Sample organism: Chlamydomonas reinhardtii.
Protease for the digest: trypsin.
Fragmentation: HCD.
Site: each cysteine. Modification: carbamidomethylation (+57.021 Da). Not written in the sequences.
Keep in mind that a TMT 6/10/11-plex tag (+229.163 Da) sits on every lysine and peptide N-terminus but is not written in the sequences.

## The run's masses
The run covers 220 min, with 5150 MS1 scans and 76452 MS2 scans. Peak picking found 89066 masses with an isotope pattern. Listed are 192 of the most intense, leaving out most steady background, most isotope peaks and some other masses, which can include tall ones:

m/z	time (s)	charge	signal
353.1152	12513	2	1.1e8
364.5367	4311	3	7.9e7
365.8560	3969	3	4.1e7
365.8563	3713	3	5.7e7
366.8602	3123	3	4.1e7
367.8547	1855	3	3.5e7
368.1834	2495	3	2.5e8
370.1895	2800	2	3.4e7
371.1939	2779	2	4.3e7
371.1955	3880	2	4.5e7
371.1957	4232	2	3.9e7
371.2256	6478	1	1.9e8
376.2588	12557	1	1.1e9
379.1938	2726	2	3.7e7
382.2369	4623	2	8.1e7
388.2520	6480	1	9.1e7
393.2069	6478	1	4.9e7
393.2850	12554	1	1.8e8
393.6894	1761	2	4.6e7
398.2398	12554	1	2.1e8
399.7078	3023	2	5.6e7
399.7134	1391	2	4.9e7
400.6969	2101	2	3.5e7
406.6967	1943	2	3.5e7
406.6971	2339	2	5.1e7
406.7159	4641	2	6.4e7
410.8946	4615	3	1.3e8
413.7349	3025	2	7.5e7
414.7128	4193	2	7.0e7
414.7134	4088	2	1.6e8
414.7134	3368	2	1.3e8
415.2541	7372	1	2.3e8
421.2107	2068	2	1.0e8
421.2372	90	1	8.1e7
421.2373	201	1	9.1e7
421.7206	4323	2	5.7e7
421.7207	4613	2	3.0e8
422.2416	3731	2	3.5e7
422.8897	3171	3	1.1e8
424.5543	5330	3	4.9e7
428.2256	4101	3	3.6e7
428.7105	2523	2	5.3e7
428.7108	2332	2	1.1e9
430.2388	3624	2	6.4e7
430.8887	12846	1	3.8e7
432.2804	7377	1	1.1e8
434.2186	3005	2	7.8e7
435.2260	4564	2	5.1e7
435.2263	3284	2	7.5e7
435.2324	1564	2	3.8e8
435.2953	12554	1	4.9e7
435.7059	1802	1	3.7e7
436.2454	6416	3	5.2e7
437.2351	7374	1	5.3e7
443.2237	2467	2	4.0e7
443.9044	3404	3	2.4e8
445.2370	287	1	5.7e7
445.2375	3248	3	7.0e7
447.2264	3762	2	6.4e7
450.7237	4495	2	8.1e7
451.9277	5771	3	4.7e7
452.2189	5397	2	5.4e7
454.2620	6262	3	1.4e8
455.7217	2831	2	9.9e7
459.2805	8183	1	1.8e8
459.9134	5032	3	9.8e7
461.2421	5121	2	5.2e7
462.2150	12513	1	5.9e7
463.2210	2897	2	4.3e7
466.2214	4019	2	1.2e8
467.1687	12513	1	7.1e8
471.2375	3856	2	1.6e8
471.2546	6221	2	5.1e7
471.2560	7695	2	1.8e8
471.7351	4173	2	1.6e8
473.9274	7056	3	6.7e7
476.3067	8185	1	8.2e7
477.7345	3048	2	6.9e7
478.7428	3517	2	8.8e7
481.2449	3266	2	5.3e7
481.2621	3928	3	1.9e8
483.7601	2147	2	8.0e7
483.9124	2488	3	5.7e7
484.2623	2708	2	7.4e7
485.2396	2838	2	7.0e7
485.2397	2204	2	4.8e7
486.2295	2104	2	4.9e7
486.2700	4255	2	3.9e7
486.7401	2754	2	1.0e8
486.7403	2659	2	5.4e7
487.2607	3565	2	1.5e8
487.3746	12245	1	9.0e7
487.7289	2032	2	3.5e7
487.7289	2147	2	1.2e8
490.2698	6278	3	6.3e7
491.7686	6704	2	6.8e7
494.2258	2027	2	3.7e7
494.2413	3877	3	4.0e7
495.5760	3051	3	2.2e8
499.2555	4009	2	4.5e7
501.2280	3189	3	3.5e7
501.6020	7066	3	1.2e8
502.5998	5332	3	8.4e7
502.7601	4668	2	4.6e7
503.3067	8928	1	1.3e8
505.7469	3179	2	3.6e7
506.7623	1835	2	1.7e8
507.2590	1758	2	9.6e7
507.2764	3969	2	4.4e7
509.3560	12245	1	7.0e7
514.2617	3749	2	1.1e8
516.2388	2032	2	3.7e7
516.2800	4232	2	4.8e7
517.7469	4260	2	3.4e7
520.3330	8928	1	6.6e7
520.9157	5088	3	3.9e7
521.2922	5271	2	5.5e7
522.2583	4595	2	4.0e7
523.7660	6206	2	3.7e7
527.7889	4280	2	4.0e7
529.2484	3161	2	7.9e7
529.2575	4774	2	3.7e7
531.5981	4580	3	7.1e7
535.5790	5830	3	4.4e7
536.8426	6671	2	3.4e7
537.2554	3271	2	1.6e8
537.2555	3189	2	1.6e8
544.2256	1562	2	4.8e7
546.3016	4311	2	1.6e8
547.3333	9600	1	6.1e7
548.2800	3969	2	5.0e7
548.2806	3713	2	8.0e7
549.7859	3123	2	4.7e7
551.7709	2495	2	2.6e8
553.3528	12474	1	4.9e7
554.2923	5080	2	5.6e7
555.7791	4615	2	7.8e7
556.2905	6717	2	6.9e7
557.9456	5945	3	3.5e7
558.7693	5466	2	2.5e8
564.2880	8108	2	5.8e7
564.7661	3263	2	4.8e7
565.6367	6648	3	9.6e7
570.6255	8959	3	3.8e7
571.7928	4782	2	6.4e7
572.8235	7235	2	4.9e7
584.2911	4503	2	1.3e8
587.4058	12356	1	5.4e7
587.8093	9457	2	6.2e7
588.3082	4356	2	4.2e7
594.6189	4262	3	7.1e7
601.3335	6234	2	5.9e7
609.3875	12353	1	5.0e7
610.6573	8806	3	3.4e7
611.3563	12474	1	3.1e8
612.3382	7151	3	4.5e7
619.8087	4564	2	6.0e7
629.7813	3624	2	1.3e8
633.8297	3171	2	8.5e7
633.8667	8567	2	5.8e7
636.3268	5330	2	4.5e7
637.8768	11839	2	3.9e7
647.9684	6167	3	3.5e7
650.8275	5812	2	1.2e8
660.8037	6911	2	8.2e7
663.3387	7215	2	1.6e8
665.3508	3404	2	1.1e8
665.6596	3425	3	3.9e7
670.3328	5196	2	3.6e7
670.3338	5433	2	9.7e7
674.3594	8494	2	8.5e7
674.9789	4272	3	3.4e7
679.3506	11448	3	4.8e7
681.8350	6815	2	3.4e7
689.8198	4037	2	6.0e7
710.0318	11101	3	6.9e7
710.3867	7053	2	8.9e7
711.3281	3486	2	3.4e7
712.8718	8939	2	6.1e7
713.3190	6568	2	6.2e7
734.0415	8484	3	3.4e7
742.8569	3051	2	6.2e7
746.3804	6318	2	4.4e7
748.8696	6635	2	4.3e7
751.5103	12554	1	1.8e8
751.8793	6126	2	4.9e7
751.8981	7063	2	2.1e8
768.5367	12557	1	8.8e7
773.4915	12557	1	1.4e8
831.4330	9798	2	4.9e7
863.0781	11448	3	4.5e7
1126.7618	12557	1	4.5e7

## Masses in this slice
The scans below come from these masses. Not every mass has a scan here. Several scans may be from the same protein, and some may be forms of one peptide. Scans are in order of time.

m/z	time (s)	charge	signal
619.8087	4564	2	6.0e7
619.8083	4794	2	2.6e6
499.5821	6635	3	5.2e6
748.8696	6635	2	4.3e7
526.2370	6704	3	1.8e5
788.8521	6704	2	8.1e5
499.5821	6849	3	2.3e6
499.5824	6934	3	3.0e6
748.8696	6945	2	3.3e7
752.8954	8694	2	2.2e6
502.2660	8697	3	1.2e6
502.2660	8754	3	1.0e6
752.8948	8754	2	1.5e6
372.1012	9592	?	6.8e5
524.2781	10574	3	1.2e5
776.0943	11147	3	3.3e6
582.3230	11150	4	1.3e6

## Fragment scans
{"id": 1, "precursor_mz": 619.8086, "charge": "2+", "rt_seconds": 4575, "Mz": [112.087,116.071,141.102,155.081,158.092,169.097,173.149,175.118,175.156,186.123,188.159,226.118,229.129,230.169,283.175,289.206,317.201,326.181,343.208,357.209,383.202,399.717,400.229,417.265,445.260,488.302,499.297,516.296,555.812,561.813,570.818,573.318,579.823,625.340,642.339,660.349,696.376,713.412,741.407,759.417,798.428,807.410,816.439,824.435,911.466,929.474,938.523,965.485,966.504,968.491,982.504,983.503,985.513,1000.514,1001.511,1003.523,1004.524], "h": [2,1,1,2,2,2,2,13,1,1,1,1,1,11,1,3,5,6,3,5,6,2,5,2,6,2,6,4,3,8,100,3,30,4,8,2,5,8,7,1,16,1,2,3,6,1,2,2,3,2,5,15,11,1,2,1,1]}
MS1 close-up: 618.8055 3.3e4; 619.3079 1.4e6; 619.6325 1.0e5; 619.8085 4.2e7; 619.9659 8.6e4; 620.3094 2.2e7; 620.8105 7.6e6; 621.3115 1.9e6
Peptide: SQAGS[+79.9663]VGPAR (prob. 0.99)
Identified fragments: [(175.12, "y(1)"), (343.21, "y(3)"), (400.23, "y(4)"), (499.30, "y(5)"), (317.20, "b(1)"), (445.26, "b(2)"), (516.30, "b(3)"), (573.32, "b(4)"), (158.09, "y(1)-NH3"), (229.13, "y(2)-NH3"), (326.18, "y(3)-NH3"), (383.20, "y(4)-NH3"), (625.34, "y(7)-H3PO4"), (696.38, "y(8)-H3PO4"), (824.44, "y(9)-H3PO4"), (642.34, "b(5)-H3PO4"), (741.41, "b(6)-H3PO4"), (798.43, "b(7)-H3PO4"), (289.21, "a(1)"), (417.27, "a(2)"), (488.30, "a(3)"), (570.82, "parent-H3PO4++"), (141.10, "int(PA-CO)"), (155.08, "int(GP)"), (169.10, "int(PA)"), (226.12, "int(GPA)"), (112.09, "imm. R-NH3"), (230.17, "whole tag")]

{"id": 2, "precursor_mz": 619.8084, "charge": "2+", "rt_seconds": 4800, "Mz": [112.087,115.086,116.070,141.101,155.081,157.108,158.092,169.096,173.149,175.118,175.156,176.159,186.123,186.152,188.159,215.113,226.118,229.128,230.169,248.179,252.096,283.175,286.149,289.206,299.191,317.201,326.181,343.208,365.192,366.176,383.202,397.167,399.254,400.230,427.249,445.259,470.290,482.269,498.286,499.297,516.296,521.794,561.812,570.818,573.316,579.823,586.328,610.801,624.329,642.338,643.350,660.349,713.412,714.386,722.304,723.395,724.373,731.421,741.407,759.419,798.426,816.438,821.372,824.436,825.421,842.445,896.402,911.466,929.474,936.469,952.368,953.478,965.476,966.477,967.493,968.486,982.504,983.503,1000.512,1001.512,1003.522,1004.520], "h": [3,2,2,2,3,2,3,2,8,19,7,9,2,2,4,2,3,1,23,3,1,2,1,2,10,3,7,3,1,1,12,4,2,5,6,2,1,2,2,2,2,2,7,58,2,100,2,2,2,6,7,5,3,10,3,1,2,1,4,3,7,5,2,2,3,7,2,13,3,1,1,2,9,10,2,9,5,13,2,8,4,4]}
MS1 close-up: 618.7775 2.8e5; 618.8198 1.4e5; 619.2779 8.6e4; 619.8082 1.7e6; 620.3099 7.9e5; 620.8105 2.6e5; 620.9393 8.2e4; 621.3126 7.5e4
Same precursor as scan 1, but 4 min later. A modification may sit on another residue here, which would move the fragments between the two sites. The peaks in common include scan 1's y(1), y(3), y(4) and y(5).
Peptide: S[+79.9663]QAGSVGPAR (prob. 0.99)
Identified fragments: [(175.12, "y(1)"), (343.21, "y(3)"), (400.23, "y(4)"), (499.30, "y(5)"), (586.33, "y(6)"), (643.35, "y(7)"), (714.39, "y(8)"), (842.45, "y(9)"), (397.17, "b(1)"), (896.40, "b(7)"), (157.11, "y(1)-H2O"), (158.09, "y(1)-NH3"), (229.13, "y(2)-NH3"), (326.18, "y(3)-NH3"), (383.20, "y(4)-NH3"), (482.27, "y(5)-NH3"), (824.44, "y(9)-H2O"), (825.42, "y(9)-NH3"), (427.25, "b(2)-H3PO4"), (498.29, "b(3)-H3PO4"), (642.34, "b(5)-H3PO4"), (722.30, "b(5)-H2O"), (741.41, "b(6)-H3PO4"), (821.37, "b(6)-H2O"), (798.43, "b(7)-H3PO4"), (570.82, "parent-H3PO4++"), (610.80, "parent-H2O++"), (226.12, "int(GPA)"), (112.09, "imm. R-NH3"), (230.17, "whole tag")]

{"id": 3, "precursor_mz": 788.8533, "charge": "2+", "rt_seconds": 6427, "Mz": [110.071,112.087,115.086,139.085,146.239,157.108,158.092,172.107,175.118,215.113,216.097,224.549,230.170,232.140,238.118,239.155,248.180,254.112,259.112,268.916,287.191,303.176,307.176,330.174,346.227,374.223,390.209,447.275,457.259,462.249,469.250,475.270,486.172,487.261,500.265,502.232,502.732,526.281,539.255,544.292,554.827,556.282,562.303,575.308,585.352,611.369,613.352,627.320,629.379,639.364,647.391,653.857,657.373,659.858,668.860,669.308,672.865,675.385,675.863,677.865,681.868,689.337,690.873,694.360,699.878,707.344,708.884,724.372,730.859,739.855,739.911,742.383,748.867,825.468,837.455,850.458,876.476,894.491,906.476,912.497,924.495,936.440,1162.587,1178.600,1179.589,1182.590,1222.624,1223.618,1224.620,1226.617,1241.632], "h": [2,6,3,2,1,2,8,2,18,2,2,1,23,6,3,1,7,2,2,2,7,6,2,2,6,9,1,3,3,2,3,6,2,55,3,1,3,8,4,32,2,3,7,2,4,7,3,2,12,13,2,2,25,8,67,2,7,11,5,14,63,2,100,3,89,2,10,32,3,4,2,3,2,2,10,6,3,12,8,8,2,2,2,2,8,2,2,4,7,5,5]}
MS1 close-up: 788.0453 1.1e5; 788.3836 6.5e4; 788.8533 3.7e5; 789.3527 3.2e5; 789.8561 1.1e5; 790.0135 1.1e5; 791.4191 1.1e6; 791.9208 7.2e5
Peptide: GSTS[+79.9663]LPAS[+79.9663]PSAGR (prob. 0.95)
Identified fragments: [(175.12, "y(1)"), (232.14, "y(2)"), (303.18, "y(3)"), (390.21, "y(4)"), (487.26, "y(5)"), (287.19, "b(1)"), (374.22, "b(2)"), (475.27, "b(3)"), (157.11, "y(1)-H2O"), (158.09, "y(1)-NH3"), (215.11, "y(2)-NH3"), (469.25, "y(5)-H2O"), (556.28, "y(6)-H3PO4"), (627.32, "y(7)-H3PO4"), (724.37, "y(8)-H3PO4"), (837.46, "y(9)-H3PO4"), (502.73, "y(10)-H3PO4++"), (457.26, "b(3)-H2O"), (544.29, "b(4)-H3PO4"), (657.37, "b(5)-H3PO4"), (825.47, "b(7)-H3PO4"), (346.23, "a(2)"), (447.28, "a(3)"), (739.86, "parent-H3PO4++"), (216.10, "int(SAG)"), (112.09, "imm. R-NH3"), (230.17, "whole tag")]

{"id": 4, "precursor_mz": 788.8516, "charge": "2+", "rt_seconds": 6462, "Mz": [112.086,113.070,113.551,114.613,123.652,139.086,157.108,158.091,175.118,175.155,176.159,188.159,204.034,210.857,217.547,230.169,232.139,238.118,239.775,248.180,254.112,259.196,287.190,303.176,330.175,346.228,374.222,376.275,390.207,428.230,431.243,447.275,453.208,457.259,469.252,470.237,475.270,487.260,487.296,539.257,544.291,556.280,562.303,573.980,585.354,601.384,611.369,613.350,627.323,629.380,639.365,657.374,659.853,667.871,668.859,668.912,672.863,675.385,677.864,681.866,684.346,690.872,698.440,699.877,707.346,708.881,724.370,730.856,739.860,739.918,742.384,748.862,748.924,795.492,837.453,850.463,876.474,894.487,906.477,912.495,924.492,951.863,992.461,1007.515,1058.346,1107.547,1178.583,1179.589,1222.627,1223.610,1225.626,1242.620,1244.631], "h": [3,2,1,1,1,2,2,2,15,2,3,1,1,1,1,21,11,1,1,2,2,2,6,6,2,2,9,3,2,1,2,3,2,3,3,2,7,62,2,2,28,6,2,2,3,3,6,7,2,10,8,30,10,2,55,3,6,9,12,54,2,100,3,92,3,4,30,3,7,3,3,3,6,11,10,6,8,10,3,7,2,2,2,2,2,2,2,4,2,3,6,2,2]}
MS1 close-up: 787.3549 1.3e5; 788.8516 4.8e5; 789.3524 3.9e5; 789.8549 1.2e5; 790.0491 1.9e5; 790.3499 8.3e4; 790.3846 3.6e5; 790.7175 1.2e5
The same precursor as scan 3. The peaks in common include that scan's b(1), b(2), b(3), y(1), y(2), y(3), y(4) and y(5).
Peptide: GSTS[+79.9663]LPAS[+79.9663]PSAGR (prob. 0.85) / GST[+79.9663]SLPAS[+79.9663]PSAGR (prob. 0.15)
Too few site-determining ions to place the modification firmly.
Identified fragments (first sequence): [(175.12, "y(1)"), (232.14, "y(2)"), (303.18, "y(3)"), (390.21, "y(4)"), (487.26, "y(5)"), (287.19, "b(1)"), (374.22, "b(2)"), (475.27, "b(3)"), (157.11, "y(1)-H2O"), (158.09, "y(1)-NH3"), (469.25, "y(5)-H2O"), (470.24, "y(5)-NH3"), (556.28, "y(6)-H3PO4"), (627.32, "y(7)-H3PO4"), (724.37, "y(8)-H3PO4"), (837.45, "y(9)-H3PO4"), (457.26, "b(3)-H2O"), (544.29, "b(4)-H3PO4"), (657.37, "b(5)-H3PO4"), (992.46, "b(8)-H3PO4"), (259.20, "a(1)"), (346.23, "a(2)"), (447.28, "a(3)"), (739.86, "parent-H3PO4++"), (112.09, "imm. R-NH3"), (230.17, "whole tag")]

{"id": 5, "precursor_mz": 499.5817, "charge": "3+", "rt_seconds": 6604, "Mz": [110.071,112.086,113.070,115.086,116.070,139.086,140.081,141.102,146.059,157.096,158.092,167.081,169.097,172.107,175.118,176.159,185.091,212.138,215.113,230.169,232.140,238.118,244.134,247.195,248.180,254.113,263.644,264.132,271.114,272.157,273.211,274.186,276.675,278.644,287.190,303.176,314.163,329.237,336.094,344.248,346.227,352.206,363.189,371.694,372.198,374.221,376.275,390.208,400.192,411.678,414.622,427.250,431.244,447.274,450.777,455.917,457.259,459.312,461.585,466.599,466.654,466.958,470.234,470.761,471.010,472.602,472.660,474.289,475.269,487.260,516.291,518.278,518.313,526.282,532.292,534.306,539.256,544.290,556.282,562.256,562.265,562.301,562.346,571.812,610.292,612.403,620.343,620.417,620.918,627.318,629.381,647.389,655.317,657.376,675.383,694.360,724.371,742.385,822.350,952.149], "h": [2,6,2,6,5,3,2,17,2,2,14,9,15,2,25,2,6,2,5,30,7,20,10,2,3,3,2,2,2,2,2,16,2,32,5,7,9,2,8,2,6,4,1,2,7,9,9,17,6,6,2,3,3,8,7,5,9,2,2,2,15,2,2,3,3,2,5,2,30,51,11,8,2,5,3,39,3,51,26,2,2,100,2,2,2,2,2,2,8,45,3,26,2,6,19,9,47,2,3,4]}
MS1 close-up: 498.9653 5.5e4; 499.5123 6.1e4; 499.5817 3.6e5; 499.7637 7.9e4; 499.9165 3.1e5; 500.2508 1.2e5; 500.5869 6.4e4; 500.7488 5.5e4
Compared with scan 4, the neutral mass is about 79.97 Da lighter. Recurring here: scan 4's b(1), b(2), b(3), y(1), y(2), y(3), y(4) and y(5).
Peptide: GSTSLPAS[+79.9663]PSAGR (prob. 0.99)
Identified fragments: [(175.12, "y(1)"), (232.14, "y(2)"), (303.18, "y(3)"), (390.21, "y(4)"), (487.26, "y(5)"), (244.13, "y(5)++"), (822.35, "y(8)"), (411.68, "y(8)++"), (287.19, "b(1)"), (374.22, "b(2)"), (475.27, "b(3)"), (562.30, "b(4)"), (675.38, "b(5)"), (158.09, "y(1)-NH3"), (215.11, "y(2)-NH3"), (372.20, "y(4)-H2O"), (470.23, "y(5)-NH3"), (556.28, "y(6)-H3PO4"), (278.64, "y(6)-H3PO4++"), (627.32, "y(7)-H3PO4"), (314.16, "y(7)-H3PO4++"), (724.37, "y(8)-H3PO4"), (457.26, "b(3)-H2O"), (544.29, "b(4)-H2O"), (657.38, "b(5)-H2O"), (346.23, "a(2)"), (447.27, "a(3)"), (534.31, "a(4)"), (647.39, "a(5)"), (141.10, "int(PA-CO)"), (157.10, "int(PS-CO)"), (167.08, "int(PS-H2O)"), (169.10, "int(PA)"), (185.09, "int(PS)"), (336.09, "int(PAS[+79.9663])"), (112.09, "imm. R-NH3"), (230.17, "whole tag")]

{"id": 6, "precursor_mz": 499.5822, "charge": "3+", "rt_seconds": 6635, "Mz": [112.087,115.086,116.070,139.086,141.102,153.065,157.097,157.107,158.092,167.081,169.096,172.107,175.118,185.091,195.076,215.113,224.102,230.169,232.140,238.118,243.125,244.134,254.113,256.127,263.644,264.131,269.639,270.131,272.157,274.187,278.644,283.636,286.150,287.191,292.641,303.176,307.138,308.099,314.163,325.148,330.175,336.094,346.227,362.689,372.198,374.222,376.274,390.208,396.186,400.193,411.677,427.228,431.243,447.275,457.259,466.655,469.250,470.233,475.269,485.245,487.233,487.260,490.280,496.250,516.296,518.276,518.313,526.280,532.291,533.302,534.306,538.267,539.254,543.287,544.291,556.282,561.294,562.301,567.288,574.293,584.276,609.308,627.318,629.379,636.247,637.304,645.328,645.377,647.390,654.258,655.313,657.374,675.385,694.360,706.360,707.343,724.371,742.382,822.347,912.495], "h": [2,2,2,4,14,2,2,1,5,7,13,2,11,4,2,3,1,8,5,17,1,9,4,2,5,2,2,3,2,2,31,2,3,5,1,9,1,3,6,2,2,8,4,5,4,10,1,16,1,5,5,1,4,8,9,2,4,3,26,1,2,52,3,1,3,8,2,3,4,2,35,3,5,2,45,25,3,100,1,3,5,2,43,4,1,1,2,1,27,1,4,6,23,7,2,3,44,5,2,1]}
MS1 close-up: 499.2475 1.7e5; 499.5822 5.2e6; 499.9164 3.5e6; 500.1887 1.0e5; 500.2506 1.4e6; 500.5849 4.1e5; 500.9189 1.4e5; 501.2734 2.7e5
The same precursor as scan 5. Shared peaks include that scan's y(1), y(2), y(3), y(4), y(5), y(5)++, y(8) and y(8)++.
Peptide: GSTSLPAS[+79.9663]PSAGR (prob. 0.99)
Identified fragments: [(175.12, "y(1)"), (232.14, "y(2)"), (303.18, "y(3)"), (390.21, "y(4)"), (487.26, "y(5)"), (244.13, "y(5)++"), (654.26, "y(6)"), (822.35, "y(8)"), (411.68, "y(8)++"), (287.19, "b(1)"), (374.22, "b(2)"), (475.27, "b(3)"), (562.30, "b(4)"), (675.39, "b(5)"), (157.11, "y(1)-H2O"), (158.09, "y(1)-NH3"), (215.11, "y(2)-NH3"), (286.15, "y(3)-NH3"), (372.20, "y(4)-H2O"), (469.25, "y(5)-H2O"), (470.23, "y(5)-NH3"), (556.28, "y(6)-H3PO4"), (636.25, "y(6)-H2O"), (278.64, "y(6)-H3PO4++"), (627.32, "y(7)-H3PO4"), (314.16, "y(7)-H3PO4++"), (724.37, "y(8)-H3PO4"), (362.69, "y(8)-H3PO4++"), (457.26, "b(3)-H2O"), (544.29, "b(4)-H2O"), (657.37, "b(5)-H2O"), (912.50, "b(8)-H3PO4"), (346.23, "a(2)"), (447.28, "a(3)"), (534.31, "a(4)"), (647.39, "a(5)"), (141.10, "int(PA-CO)"), (157.10, "int(PS-CO)"), (167.08, "int(PS-H2O)"), (169.10, "int(PA)"), (185.09, "int(PS)"), (238.12, "int(PSA-H2O)"), (256.13, "int(PSA)"), (336.09, "int(PAS[+79.9663])"), (112.09, "imm. R-NH3"), (230.17, "whole tag")]

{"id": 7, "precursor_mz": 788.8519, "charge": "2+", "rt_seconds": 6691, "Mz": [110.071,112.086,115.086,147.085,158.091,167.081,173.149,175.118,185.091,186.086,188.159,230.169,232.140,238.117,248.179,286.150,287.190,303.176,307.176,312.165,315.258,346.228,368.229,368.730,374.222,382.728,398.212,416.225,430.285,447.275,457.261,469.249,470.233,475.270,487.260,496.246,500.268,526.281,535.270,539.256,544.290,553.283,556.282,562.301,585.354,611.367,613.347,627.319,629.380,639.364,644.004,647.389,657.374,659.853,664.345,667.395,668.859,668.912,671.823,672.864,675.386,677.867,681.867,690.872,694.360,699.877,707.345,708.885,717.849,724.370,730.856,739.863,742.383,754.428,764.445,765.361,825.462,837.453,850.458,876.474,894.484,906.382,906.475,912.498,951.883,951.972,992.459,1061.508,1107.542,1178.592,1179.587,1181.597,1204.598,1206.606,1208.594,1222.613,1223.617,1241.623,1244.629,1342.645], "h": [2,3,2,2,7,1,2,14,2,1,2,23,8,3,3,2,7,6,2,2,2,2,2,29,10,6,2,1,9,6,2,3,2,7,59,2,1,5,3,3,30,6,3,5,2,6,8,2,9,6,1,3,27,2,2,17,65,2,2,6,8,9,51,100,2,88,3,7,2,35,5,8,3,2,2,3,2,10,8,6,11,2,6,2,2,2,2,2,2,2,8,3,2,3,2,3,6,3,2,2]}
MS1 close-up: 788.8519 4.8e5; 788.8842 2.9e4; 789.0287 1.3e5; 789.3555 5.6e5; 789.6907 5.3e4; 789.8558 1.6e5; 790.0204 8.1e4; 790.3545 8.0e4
Same precursor as scan 4, but 4 min later. The peaks in common include scan 4's b(1), b(2), b(3), y(1), y(2), y(3) and y(5).
Peptide: GSTS[+79.9663]LPAS[+79.9663]PSAGR (prob. 0.95)
Identified fragments: [(175.12, "y(1)"), (232.14, "y(2)"), (303.18, "y(3)"), (487.26, "y(5)"), (287.19, "b(1)"), (374.22, "b(2)"), (475.27, "b(3)"), (158.09, "y(1)-NH3"), (286.15, "y(3)-NH3"), (469.25, "y(5)-H2O"), (470.23, "y(5)-NH3"), (556.28, "y(6)-H3PO4"), (627.32, "y(7)-H3PO4"), (724.37, "y(8)-H3PO4"), (837.45, "y(9)-H3PO4"), (457.26, "b(3)-H2O"), (544.29, "b(4)-H3PO4"), (657.37, "b(5)-H3PO4"), (754.43, "b(6)-H3PO4"), (825.46, "b(7)-H3PO4"), (992.46, "b(8)-H3PO4"), (346.23, "a(2)"), (447.28, "a(3)"), (739.86, "parent-H3PO4++"), (112.09, "imm. R-NH3"), (230.17, "whole tag")]

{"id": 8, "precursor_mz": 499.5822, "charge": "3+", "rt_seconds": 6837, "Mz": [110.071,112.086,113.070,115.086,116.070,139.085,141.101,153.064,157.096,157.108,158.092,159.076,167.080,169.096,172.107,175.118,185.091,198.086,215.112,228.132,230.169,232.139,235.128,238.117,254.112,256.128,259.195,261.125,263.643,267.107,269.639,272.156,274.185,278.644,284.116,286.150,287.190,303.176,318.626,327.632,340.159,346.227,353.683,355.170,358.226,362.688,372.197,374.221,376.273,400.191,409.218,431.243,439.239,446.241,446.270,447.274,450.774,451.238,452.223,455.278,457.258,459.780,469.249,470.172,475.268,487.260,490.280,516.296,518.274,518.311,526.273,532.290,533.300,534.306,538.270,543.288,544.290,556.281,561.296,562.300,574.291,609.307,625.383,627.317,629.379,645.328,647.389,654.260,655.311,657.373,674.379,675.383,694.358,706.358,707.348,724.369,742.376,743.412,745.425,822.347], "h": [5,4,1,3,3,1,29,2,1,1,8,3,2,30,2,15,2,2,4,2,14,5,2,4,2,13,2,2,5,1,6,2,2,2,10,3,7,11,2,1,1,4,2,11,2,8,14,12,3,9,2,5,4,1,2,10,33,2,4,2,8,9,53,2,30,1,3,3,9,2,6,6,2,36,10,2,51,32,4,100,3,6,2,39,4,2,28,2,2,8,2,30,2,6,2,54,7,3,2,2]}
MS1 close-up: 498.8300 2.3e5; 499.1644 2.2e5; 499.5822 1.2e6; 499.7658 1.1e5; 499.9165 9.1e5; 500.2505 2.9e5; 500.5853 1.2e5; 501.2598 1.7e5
The same precursor as scan 6, but 3 min later. A modification may sit on another residue here, which would move the fragments between the two sites. Shared peaks include scan 6's b(3), b(4), b(5), y(1), y(2), y(3), y(6) and y(8).
Peptide: GSTSLPASPS[+79.9663]AGR (prob. 0.99)
Identified fragments: [(175.12, "y(1)"), (232.14, "y(2)"), (303.18, "y(3)"), (470.17, "y(4)"), (284.12, "y(5)++"), (654.26, "y(6)"), (327.63, "y(6)++"), (822.35, "y(8)"), (287.19, "b(1)"), (374.22, "b(2)"), (475.27, "b(3)"), (562.30, "b(4)"), (675.38, "b(5)"), (157.11, "y(1)-H2O"), (158.09, "y(1)-NH3"), (215.11, "y(2)-NH3"), (286.15, "y(3)-NH3"), (372.20, "y(4)-H3PO4"), (469.25, "y(5)-H3PO4"), (235.13, "y(5)-H3PO4++"), (556.28, "y(6)-H3PO4"), (278.64, "y(6)-H3PO4++"), (318.63, "y(6)-H2O++"), (627.32, "y(7)-H3PO4"), (724.37, "y(8)-H3PO4"), (362.69, "y(8)-H3PO4++"), (457.26, "b(3)-H2O"), (544.29, "b(4)-H2O"), (657.37, "b(5)-H2O"), (259.20, "a(1)"), (346.23, "a(2)"), (447.27, "a(3)"), (534.31, "a(4)"), (647.39, "a(5)"), (141.10, "int(PA-CO)"), (157.10, "int(SP-CO)"), (159.08, "int(AS)"), (167.08, "int(SP-H2O)"), (169.10, "int(PA)"), (185.09, "int(SP)"), (238.12, "int(PAS-H2O)"), (256.13, "int(PAS)"), (112.09, "imm. R-NH3"), (230.17, "whole tag")]

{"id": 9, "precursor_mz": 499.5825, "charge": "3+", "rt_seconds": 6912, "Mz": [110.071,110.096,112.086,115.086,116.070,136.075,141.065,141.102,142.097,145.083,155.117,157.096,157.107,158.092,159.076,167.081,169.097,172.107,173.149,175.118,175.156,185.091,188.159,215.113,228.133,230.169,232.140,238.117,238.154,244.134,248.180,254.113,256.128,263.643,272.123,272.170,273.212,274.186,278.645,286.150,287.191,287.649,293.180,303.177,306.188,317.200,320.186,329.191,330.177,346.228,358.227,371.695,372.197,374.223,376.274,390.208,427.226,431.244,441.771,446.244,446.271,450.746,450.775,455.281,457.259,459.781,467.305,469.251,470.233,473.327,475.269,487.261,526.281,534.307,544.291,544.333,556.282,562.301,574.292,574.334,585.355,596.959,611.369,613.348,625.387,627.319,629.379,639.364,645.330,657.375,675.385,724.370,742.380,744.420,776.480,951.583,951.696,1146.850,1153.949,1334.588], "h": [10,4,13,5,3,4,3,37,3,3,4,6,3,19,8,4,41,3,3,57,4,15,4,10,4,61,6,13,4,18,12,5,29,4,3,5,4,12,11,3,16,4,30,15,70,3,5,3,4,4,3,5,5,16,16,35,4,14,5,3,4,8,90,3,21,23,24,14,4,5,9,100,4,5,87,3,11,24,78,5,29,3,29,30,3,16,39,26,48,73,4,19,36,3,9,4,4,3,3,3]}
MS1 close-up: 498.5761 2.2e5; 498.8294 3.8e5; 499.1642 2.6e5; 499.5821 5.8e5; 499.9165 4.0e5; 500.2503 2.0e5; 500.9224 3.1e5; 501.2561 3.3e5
The same precursor as scan 6, but 5 min later. A modification may sit on another residue here, which would move the fragments between the two sites. The peaks in common include that scan's b(2), b(3), y(1), y(2), y(3), y(4), y(5) and y(5)++.
Peptide: GSTS[+79.9663]LPASPSAGR (prob. 0.98)
Identified fragments: [(175.12, "y(1)"), (232.14, "y(2)"), (303.18, "y(3)"), (390.21, "y(4)"), (487.26, "y(5)"), (244.13, "y(5)++"), (574.29, "y(6)"), (287.65, "y(6)++"), (645.33, "y(7)"), (742.38, "y(8)"), (371.70, "y(8)++"), (287.19, "b(1)"), (374.22, "b(2)"), (475.27, "b(3)"), (157.11, "y(1)-H2O"), (158.09, "y(1)-NH3"), (215.11, "y(2)-NH3"), (286.15, "y(3)-NH3"), (372.20, "y(4)-H2O"), (469.25, "y(5)-H2O"), (470.23, "y(5)-NH3"), (556.28, "y(6)-H2O"), (278.65, "y(6)-H2O++"), (627.32, "y(7)-H2O"), (724.37, "y(8)-H2O"), (457.26, "b(3)-H2O"), (544.29, "b(4)-H3PO4"), (657.38, "b(5)-H3PO4"), (346.23, "a(2)"), (141.07, "int(AS-H2O)"), (141.10, "int(PA-CO)"), (157.10, "int(SP-CO)"), (159.08, "int(AS)"), (167.08, "int(SP-H2O)"), (169.10, "int(PA)"), (185.09, "int(SP)"), (238.12, "int(PAS-H2O)"), (254.11, "int(SPS-H2O)"), (256.13, "int(PAS)"), (272.12, "int(SPS)"), (112.09, "imm. R-NH3"), (230.17, "whole tag")]

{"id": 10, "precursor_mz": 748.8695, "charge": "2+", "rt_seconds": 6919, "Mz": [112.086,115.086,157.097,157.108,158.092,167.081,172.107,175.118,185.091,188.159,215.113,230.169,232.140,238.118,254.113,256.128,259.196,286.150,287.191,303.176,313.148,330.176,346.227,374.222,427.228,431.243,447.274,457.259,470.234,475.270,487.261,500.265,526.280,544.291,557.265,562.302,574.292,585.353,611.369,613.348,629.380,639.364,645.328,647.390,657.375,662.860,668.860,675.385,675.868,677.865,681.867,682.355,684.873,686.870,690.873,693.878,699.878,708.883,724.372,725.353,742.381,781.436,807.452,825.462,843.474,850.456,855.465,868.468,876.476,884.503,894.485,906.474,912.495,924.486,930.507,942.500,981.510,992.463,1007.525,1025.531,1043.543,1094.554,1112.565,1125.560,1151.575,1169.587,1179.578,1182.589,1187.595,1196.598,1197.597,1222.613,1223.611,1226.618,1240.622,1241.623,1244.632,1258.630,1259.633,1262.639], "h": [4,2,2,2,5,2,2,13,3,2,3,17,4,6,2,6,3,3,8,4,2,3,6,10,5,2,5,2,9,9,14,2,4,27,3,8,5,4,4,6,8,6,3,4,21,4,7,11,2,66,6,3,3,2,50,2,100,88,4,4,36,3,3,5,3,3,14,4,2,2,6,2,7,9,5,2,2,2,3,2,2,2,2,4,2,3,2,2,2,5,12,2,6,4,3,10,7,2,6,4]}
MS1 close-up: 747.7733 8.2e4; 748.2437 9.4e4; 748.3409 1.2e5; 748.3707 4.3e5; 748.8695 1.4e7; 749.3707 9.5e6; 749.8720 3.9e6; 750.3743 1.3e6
The same neutral mass as scan 6, in a different charge state, but 5 min later. A modification may sit on another residue here, which would move the fragments between the two sites. Shared peaks include that scan's b(1), b(2), b(3), y(1), y(2), y(3) and y(5).
Peptide: GSTS[+79.9663]LPASPSAGR (prob. 0.95)
Identified fragments: [(175.12, "y(1)"), (232.14, "y(2)"), (303.18, "y(3)"), (487.26, "y(5)"), (574.29, "y(6)"), (645.33, "y(7)"), (742.38, "y(8)"), (855.47, "y(9)"), (287.19, "b(1)"), (374.22, "b(2)"), (475.27, "b(3)"), (157.11, "y(1)-H2O"), (158.09, "y(1)-NH3"), (215.11, "y(2)-NH3"), (286.15, "y(3)-NH3"), (470.23, "y(5)-NH3"), (557.27, "y(6)-NH3"), (724.37, "y(8)-H2O"), (725.35, "y(8)-NH3"), (924.49, "y(10)-H3PO4"), (1025.53, "y(11)-H3PO4"), (1112.57, "y(12)-H3PO4"), (457.26, "b(3)-H2O"), (544.29, "b(4)-H3PO4"), (657.38, "b(5)-H3PO4"), (825.46, "b(7)-H3PO4"), (912.50, "b(8)-H3PO4"), (992.46, "b(8)-H2O"), (259.20, "a(1)"), (346.23, "a(2)"), (447.27, "a(3)"), (699.88, "parent-H3PO4++"), (157.10, "int(SP-CO)"), (167.08, "int(SP-H2O)"), (185.09, "int(SP)"), (238.12, "int(PAS-H2O)"), (256.13, "int(PAS)"), (313.15, "int(PSAG)"), (112.09, "imm. R-NH3"), (230.17, "whole tag")]

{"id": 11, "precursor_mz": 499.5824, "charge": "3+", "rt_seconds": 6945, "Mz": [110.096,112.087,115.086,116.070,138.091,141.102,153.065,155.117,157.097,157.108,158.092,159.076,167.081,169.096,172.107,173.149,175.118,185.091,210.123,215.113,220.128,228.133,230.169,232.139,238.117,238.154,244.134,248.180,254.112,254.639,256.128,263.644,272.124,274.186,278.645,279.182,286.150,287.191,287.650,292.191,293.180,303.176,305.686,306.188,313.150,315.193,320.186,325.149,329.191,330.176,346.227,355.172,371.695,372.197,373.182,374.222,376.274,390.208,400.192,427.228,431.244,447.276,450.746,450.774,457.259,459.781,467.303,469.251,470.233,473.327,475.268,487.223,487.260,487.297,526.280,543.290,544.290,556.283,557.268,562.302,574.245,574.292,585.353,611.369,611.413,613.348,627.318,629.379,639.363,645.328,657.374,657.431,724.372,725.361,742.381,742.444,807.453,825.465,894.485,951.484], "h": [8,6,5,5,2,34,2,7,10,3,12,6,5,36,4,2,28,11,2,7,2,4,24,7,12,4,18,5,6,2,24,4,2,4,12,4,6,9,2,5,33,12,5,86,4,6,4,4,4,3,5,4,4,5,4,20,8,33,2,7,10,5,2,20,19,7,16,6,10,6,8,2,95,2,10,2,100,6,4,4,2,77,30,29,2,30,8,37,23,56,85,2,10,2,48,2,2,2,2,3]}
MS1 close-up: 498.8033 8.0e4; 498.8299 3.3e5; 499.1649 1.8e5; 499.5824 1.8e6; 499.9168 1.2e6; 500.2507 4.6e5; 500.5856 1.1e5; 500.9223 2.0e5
Same precursor as scan 9. Shared peaks include scan 9's y(4), y(5), y(5)++, y(6), y(6)++, y(7), y(8) and y(8)++.
Peptide: GSTS[+79.9663]LPASPSAGR (prob. 0.95)
Identified fragments: [(175.12, "y(1)"), (232.14, "y(2)"), (303.18, "y(3)"), (390.21, "y(4)"), (487.26, "y(5)"), (244.13, "y(5)++"), (574.29, "y(6)"), (287.65, "y(6)++"), (645.33, "y(7)"), (742.38, "y(8)"), (371.70, "y(8)++"), (287.19, "b(1)"), (374.22, "b(2)"), (475.27, "b(3)"), (157.11, "y(1)-H2O"), (158.09, "y(1)-NH3"), (215.11, "y(2)-NH3"), (286.15, "y(3)-NH3"), (372.20, "y(4)-H2O"), (373.18, "y(4)-NH3"), (469.25, "y(5)-H2O"), (470.23, "y(5)-NH3"), (556.28, "y(6)-H2O"), (557.27, "y(6)-NH3"), (278.65, "y(6)-H2O++"), (627.32, "y(7)-H2O"), (724.37, "y(8)-H2O"), (725.36, "y(8)-NH3"), (457.26, "b(3)-H2O"), (544.29, "b(4)-H3PO4"), (657.37, "b(5)-H3PO4"), (825.47, "b(7)-H3PO4"), (346.23, "a(2)"), (447.28, "a(3)"), (141.10, "int(PA-CO)"), (157.10, "int(SP-CO)"), (159.08, "int(AS)"), (167.08, "int(SP-H2O)"), (169.10, "int(PA)"), (185.09, "int(SP)"), (238.12, "int(PAS-H2O)"), (254.11, "int(SPS-H2O)"), (256.13, "int(PAS)"), (272.12, "int(SPS)"), (313.15, "int(PSAG)"), (112.09, "imm. R-NH3"), (230.17, "whole tag")]

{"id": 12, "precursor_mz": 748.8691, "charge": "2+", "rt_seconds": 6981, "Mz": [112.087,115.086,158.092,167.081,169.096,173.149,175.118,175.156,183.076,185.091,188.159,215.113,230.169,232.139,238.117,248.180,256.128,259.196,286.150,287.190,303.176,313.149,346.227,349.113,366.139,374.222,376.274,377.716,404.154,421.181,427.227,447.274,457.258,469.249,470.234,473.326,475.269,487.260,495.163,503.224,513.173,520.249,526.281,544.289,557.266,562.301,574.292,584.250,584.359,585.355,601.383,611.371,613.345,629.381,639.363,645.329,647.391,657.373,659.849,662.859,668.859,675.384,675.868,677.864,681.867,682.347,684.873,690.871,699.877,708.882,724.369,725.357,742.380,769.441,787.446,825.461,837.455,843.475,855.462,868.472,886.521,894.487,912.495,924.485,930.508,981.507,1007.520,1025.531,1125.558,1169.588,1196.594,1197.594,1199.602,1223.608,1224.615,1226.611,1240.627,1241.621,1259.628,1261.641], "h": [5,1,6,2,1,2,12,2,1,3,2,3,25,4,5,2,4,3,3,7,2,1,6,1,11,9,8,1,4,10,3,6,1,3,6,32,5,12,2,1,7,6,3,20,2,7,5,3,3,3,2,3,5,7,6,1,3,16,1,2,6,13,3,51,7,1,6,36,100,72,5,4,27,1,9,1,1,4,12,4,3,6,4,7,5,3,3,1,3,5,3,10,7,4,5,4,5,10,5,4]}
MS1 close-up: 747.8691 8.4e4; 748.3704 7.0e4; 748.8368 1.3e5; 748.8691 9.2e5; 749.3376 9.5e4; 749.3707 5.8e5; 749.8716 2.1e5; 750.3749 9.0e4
The same neutral mass as scan 5, at another charge, but 6 min later. A modification may sit on another residue here, which would move the fragments between the two sites. The peaks in common include scan 5's b(1), b(2), b(3), y(1), y(2), y(3) and y(5).
Peptide: GSTS[+79.9663]LPASPSAGR (prob. 0.99)
Identified fragments: [(175.12, "y(1)"), (232.14, "y(2)"), (303.18, "y(3)"), (487.26, "y(5)"), (574.29, "y(6)"), (645.33, "y(7)"), (742.38, "y(8)"), (855.46, "y(9)"), (287.19, "b(1)"), (374.22, "b(2)"), (475.27, "b(3)"), (158.09, "y(1)-NH3"), (215.11, "y(2)-NH3"), (286.15, "y(3)-NH3"), (469.25, "y(5)-H2O"), (470.23, "y(5)-NH3"), (557.27, "y(6)-NH3"), (724.37, "y(8)-H2O"), (725.36, "y(8)-NH3"), (837.46, "y(9)-H2O"), (924.49, "y(10)-H3PO4"), (503.22, "y(10)-NH3++"), (1025.53, "y(11)-H3PO4"), (457.26, "b(3)-H2O"), (544.29, "b(4)-H3PO4"), (657.37, "b(5)-H3PO4"), (825.46, "b(7)-H3PO4"), (912.50, "b(8)-H3PO4"), (259.20, "a(1)"), (346.23, "a(2)"), (447.27, "a(3)"), (699.88, "parent-H3PO4++"), (238.12, "int(PAS-H2O)"), (256.13, "int(PAS)"), (313.15, "int(PSAG)"), (112.09, "imm. R-NH3"), (230.17, "whole tag")]

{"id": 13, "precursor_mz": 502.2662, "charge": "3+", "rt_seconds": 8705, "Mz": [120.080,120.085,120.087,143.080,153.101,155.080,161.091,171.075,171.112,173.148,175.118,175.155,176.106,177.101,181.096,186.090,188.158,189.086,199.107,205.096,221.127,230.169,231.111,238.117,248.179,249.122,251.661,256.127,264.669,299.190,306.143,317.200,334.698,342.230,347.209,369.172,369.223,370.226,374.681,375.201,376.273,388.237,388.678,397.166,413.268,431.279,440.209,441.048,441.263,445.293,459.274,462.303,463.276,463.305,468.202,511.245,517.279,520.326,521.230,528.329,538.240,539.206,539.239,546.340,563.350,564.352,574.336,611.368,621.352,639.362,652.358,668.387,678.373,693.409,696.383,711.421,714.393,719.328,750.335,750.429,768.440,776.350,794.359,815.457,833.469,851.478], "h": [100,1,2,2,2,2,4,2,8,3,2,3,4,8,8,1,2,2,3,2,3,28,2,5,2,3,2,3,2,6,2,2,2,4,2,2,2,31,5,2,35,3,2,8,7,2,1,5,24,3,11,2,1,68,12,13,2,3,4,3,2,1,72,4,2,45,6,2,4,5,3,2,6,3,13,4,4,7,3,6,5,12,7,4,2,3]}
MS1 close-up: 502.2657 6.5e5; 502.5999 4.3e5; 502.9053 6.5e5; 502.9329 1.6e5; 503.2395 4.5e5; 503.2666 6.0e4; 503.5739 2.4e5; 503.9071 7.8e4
Peptide: S[+79.9663]AAPTGFTSK (prob. 0.99)
Identified fragments: [(376.27, "y(1)"), (463.31, "y(2)"), (564.35, "y(3)"), (711.42, "y(4)"), (768.44, "y(5)"), (397.17, "b(1)"), (468.20, "b(2)"), (539.24, "b(3)"), (794.36, "b(6)"), (445.29, "y(2)-H2O"), (546.34, "y(3)-H2O"), (693.41, "y(4)-H2O"), (347.21, "y(4)-H2O++"), (750.43, "y(5)-H2O"), (851.48, "y(6)-H2O"), (370.23, "b(2)-H3PO4"), (441.26, "b(3)-H3PO4"), (521.23, "b(3)-H2O"), (639.36, "b(5)-H3PO4"), (719.33, "b(5)-H2O"), (696.38, "b(6)-H3PO4"), (776.35, "b(6)-H2O"), (369.17, "a(1)"), (440.21, "a(2)"), (511.25, "a(3)"), (143.08, "int(AA)"), (161.09, "int(TS-CO)"), (171.08, "int(TS-H2O)"), (171.11, "int(PT-CO)"), (177.10, "int(GF-CO)"), (181.10, "int(PT-H2O)"), (189.09, "int(TS)"), (199.11, "int(PT)"), (205.10, "int(GF)"), (221.13, "int(FT-CO)"), (231.11, "int(FT-H2O)"), (238.12, "int(PTG-H2O)"), (249.12, "int(FT)"), (256.13, "int(PTG)"), (306.14, "int(TGF)"), (120.08, "imm. F"), (230.17, "whole tag")]

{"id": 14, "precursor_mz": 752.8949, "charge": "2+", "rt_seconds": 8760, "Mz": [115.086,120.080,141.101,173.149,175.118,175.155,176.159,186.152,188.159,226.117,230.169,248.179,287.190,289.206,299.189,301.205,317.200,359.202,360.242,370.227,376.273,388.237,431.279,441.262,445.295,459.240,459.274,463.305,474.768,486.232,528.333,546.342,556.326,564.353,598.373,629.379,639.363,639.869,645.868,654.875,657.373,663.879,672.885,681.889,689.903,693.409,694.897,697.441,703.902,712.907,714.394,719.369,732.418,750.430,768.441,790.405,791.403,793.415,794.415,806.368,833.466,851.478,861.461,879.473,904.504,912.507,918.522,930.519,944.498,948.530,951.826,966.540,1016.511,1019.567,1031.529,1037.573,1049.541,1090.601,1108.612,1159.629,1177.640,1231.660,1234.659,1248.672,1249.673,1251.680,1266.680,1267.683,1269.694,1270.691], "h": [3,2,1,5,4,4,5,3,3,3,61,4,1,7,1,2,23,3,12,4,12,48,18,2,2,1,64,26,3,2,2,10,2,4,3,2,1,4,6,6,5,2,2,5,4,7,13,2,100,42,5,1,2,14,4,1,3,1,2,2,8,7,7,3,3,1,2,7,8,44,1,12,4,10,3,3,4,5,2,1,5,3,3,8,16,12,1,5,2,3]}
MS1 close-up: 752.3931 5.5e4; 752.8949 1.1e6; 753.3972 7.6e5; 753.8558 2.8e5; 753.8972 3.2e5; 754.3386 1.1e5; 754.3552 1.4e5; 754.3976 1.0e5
Peptide: SAAPTGFT[+79.9663]SK (prob. 0.99)
Identified fragments: [(376.27, "y(1)"), (463.31, "y(2)"), (317.20, "b(1)"), (388.24, "b(2)"), (459.27, "b(3)"), (556.33, "b(4)"), (657.37, "b(5)"), (714.39, "b(6)"), (861.46, "b(7)"), (445.30, "y(2)-H2O"), (546.34, "y(3)-H3PO4"), (693.41, "y(4)-H3PO4"), (750.43, "y(5)-H3PO4"), (851.48, "y(6)-H3PO4"), (948.53, "y(7)-H3PO4"), (474.77, "y(7)-H3PO4++"), (1019.57, "y(8)-H3PO4"), (1090.60, "y(9)-H3PO4"), (370.23, "b(2)-H2O"), (441.26, "b(3)-H2O"), (639.36, "b(5)-H2O"), (944.50, "b(8)-H3PO4"), (1031.53, "b(9)-H3PO4"), (289.21, "a(1)"), (360.24, "a(2)"), (431.28, "a(3)"), (528.33, "a(4)"), (629.38, "a(5)"), (833.47, "a(7)"), (703.90, "parent-H3PO4++"), (120.08, "imm. F"), (230.17, "whole tag")]

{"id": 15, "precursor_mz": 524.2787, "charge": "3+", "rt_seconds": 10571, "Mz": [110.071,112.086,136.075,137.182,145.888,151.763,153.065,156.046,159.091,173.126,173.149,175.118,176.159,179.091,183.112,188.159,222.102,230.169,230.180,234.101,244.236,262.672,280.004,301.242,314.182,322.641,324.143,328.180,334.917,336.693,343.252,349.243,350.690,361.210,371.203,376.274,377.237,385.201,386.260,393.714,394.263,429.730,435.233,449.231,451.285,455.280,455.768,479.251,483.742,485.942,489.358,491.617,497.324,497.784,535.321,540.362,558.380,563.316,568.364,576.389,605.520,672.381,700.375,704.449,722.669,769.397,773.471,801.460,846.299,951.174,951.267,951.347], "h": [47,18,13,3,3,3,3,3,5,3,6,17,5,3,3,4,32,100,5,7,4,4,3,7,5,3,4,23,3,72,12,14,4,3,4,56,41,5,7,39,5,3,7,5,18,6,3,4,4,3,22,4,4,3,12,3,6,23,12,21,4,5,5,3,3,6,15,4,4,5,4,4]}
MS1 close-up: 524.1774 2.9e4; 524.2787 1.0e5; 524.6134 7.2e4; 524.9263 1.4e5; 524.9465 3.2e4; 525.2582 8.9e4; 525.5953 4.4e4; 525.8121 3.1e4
Peptide: FWHS[+79.9663]QSLK (prob. 0.99)
Identified fragments: [(376.27, "y(1)"), (489.36, "y(2)"), (576.39, "y(3)"), (704.45, "y(4)"), (377.24, "b(1)"), (563.32, "b(2)"), (700.38, "b(3)"), (350.69, "b(3)++"), (558.38, "y(3)-H2O"), (773.47, "y(5)-H3PO4"), (455.77, "y(6)-H3PO4++"), (769.40, "b(4)-H3PO4"), (385.20, "b(4)-H3PO4++"), (449.23, "b(5)-H3PO4++"), (349.24, "a(1)"), (535.32, "a(2)"), (672.38, "a(3)"), (491.62, "parent-H3PO4+++"), (110.07, "imm. H"), (159.09, "imm. W"), (230.17, "whole tag")]

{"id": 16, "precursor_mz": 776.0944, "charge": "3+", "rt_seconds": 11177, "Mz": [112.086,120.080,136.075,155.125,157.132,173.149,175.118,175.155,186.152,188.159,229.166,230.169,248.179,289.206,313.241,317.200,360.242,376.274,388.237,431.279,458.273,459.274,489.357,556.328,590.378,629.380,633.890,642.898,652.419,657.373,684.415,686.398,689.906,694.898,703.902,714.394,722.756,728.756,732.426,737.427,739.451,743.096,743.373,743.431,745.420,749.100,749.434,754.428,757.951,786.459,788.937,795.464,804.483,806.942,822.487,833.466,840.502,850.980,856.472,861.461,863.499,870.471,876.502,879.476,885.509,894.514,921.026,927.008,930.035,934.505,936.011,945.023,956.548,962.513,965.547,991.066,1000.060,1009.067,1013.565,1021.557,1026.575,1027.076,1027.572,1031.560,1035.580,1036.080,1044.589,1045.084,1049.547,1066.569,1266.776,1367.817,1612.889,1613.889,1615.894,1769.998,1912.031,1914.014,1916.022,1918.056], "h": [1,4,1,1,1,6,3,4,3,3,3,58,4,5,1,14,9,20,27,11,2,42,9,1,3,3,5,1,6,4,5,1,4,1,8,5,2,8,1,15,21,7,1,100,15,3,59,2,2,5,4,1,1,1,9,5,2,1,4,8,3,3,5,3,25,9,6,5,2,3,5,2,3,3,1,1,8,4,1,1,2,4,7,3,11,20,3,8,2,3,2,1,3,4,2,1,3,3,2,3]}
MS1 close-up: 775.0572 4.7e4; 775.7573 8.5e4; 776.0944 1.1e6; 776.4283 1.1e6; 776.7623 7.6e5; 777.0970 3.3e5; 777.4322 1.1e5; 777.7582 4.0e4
Against scan 14, the neutral mass is about 821.49 Da heavier. Recurring here: scan 14's b(1), b(2), b(3), b(4), b(5), b(6), b(7) and y(1).
Peptide: SAAPTGFTSKT[+79.9663]SYLK (prob. 0.90) / SAAPTGFTS[+79.9663]KTSYLK (prob. 0.05)
Too few site-determining ions to place the modification firmly.
Identified fragments (first sequence): [(376.27, "y(1)"), (489.36, "y(2)"), (652.42, "y(3)"), (739.45, "y(4)"), (806.94, "y(9)++"), (934.51, "y(12)++"), (317.20, "b(1)"), (388.24, "b(2)"), (459.27, "b(3)"), (556.33, "b(4)"), (657.37, "b(5)"), (714.39, "b(6)"), (861.46, "b(7)"), (962.51, "b(8)"), (1049.55, "b(9)"), (703.90, "b(10)++"), (822.49, "y(5)-H3PO4"), (590.38, "y(6)-H3PO4++"), (1266.78, "y(7)-H3PO4"), (633.89, "y(7)-H3PO4++"), (1367.82, "y(8)-H3PO4"), (684.42, "y(8)-H3PO4++"), (757.95, "y(9)-H3PO4++"), (786.46, "y(10)-H3PO4++"), (1770.00, "y(12)-H3PO4"), (885.51, "y(12)-H3PO4++"), (921.03, "y(13)-H3PO4++"), (956.55, "y(14)-H3PO4++"), (694.90, "b(10)-H2O++"), (745.42, "b(11)-H3PO4++"), (788.94, "b(12)-H3PO4++"), (870.47, "b(13)-H3PO4++"), (927.01, "b(14)-H3PO4++"), (289.21, "a(1)"), (360.24, "a(2)"), (431.28, "a(3)"), (629.38, "a(5)"), (686.40, "a(6)"), (833.47, "a(7)"), (743.43, "parent-H3PO4+++"), (120.08, "imm. F"), (136.08, "imm. Y"), (230.17, "whole tag")]

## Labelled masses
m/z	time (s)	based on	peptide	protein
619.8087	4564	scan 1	SQAGS[+79.9663]VGPAR	Uncharacterized protein (A8JEB9)
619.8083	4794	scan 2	S[+79.9663]QAGSVGPAR	Uncharacterized protein (A8JEB9)
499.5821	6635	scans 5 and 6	GSTSLPAS[+79.9663]PSAGR	Uncharacterized protein (A8JEB9)
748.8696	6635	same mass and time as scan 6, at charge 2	GSTSLPAS[+79.9663]PSAGR	Uncharacterized protein (A8JEB9)
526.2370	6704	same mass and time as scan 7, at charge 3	GSTS[+79.9663]LPAS[+79.9663]PSAGR	Uncharacterized protein (A8JEB9)
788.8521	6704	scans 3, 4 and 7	GSTS[+79.9663]LPAS[+79.9663]PSAGR	Uncharacterized protein (A8JEB9)
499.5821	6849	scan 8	GSTSLPASPS[+79.9663]AGR	Uncharacterized protein (A8JEB9)
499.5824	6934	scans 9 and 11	GSTS[+79.9663]LPASPSAGR	Uncharacterized protein (A8JEB9)
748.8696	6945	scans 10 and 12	GSTS[+79.9663]LPASPSAGR	Uncharacterized protein (A8JEB9)
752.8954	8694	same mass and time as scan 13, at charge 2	S[+79.9663]AAPTGFTSK	Uncharacterized protein (A8JEB9)
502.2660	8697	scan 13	S[+79.9663]AAPTGFTSK	Uncharacterized protein (A8JEB9)
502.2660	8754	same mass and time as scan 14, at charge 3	SAAPTGFT[+79.9663]SK	Uncharacterized protein (A8JEB9)
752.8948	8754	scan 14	SAAPTGFT[+79.9663]SK	Uncharacterized protein (A8JEB9)
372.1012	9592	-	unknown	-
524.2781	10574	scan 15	FWHS[+79.9663]QSLK	Uncharacterized protein (A8JEB9)
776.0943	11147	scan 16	SAAPTGFTSKT[+79.9663]SYLK (site uncertain)	Uncharacterized protein (A8JEB9)
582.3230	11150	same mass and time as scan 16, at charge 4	SAAPTGFTSKT[+79.9663]SYLK (site uncertain)	Uncharacterized protein (A8JEB9)

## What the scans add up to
- Scans 1, 2, 3, 4, 5, 6, 7, 8, 9, 10, 11, 12, 13, 14, 15 and 16: 5 peptides of Uncharacterized protein (CHLRE_15g637050v5, A8JEB9). These scans cover residues 28-48 and 65-89 of its 122 residues.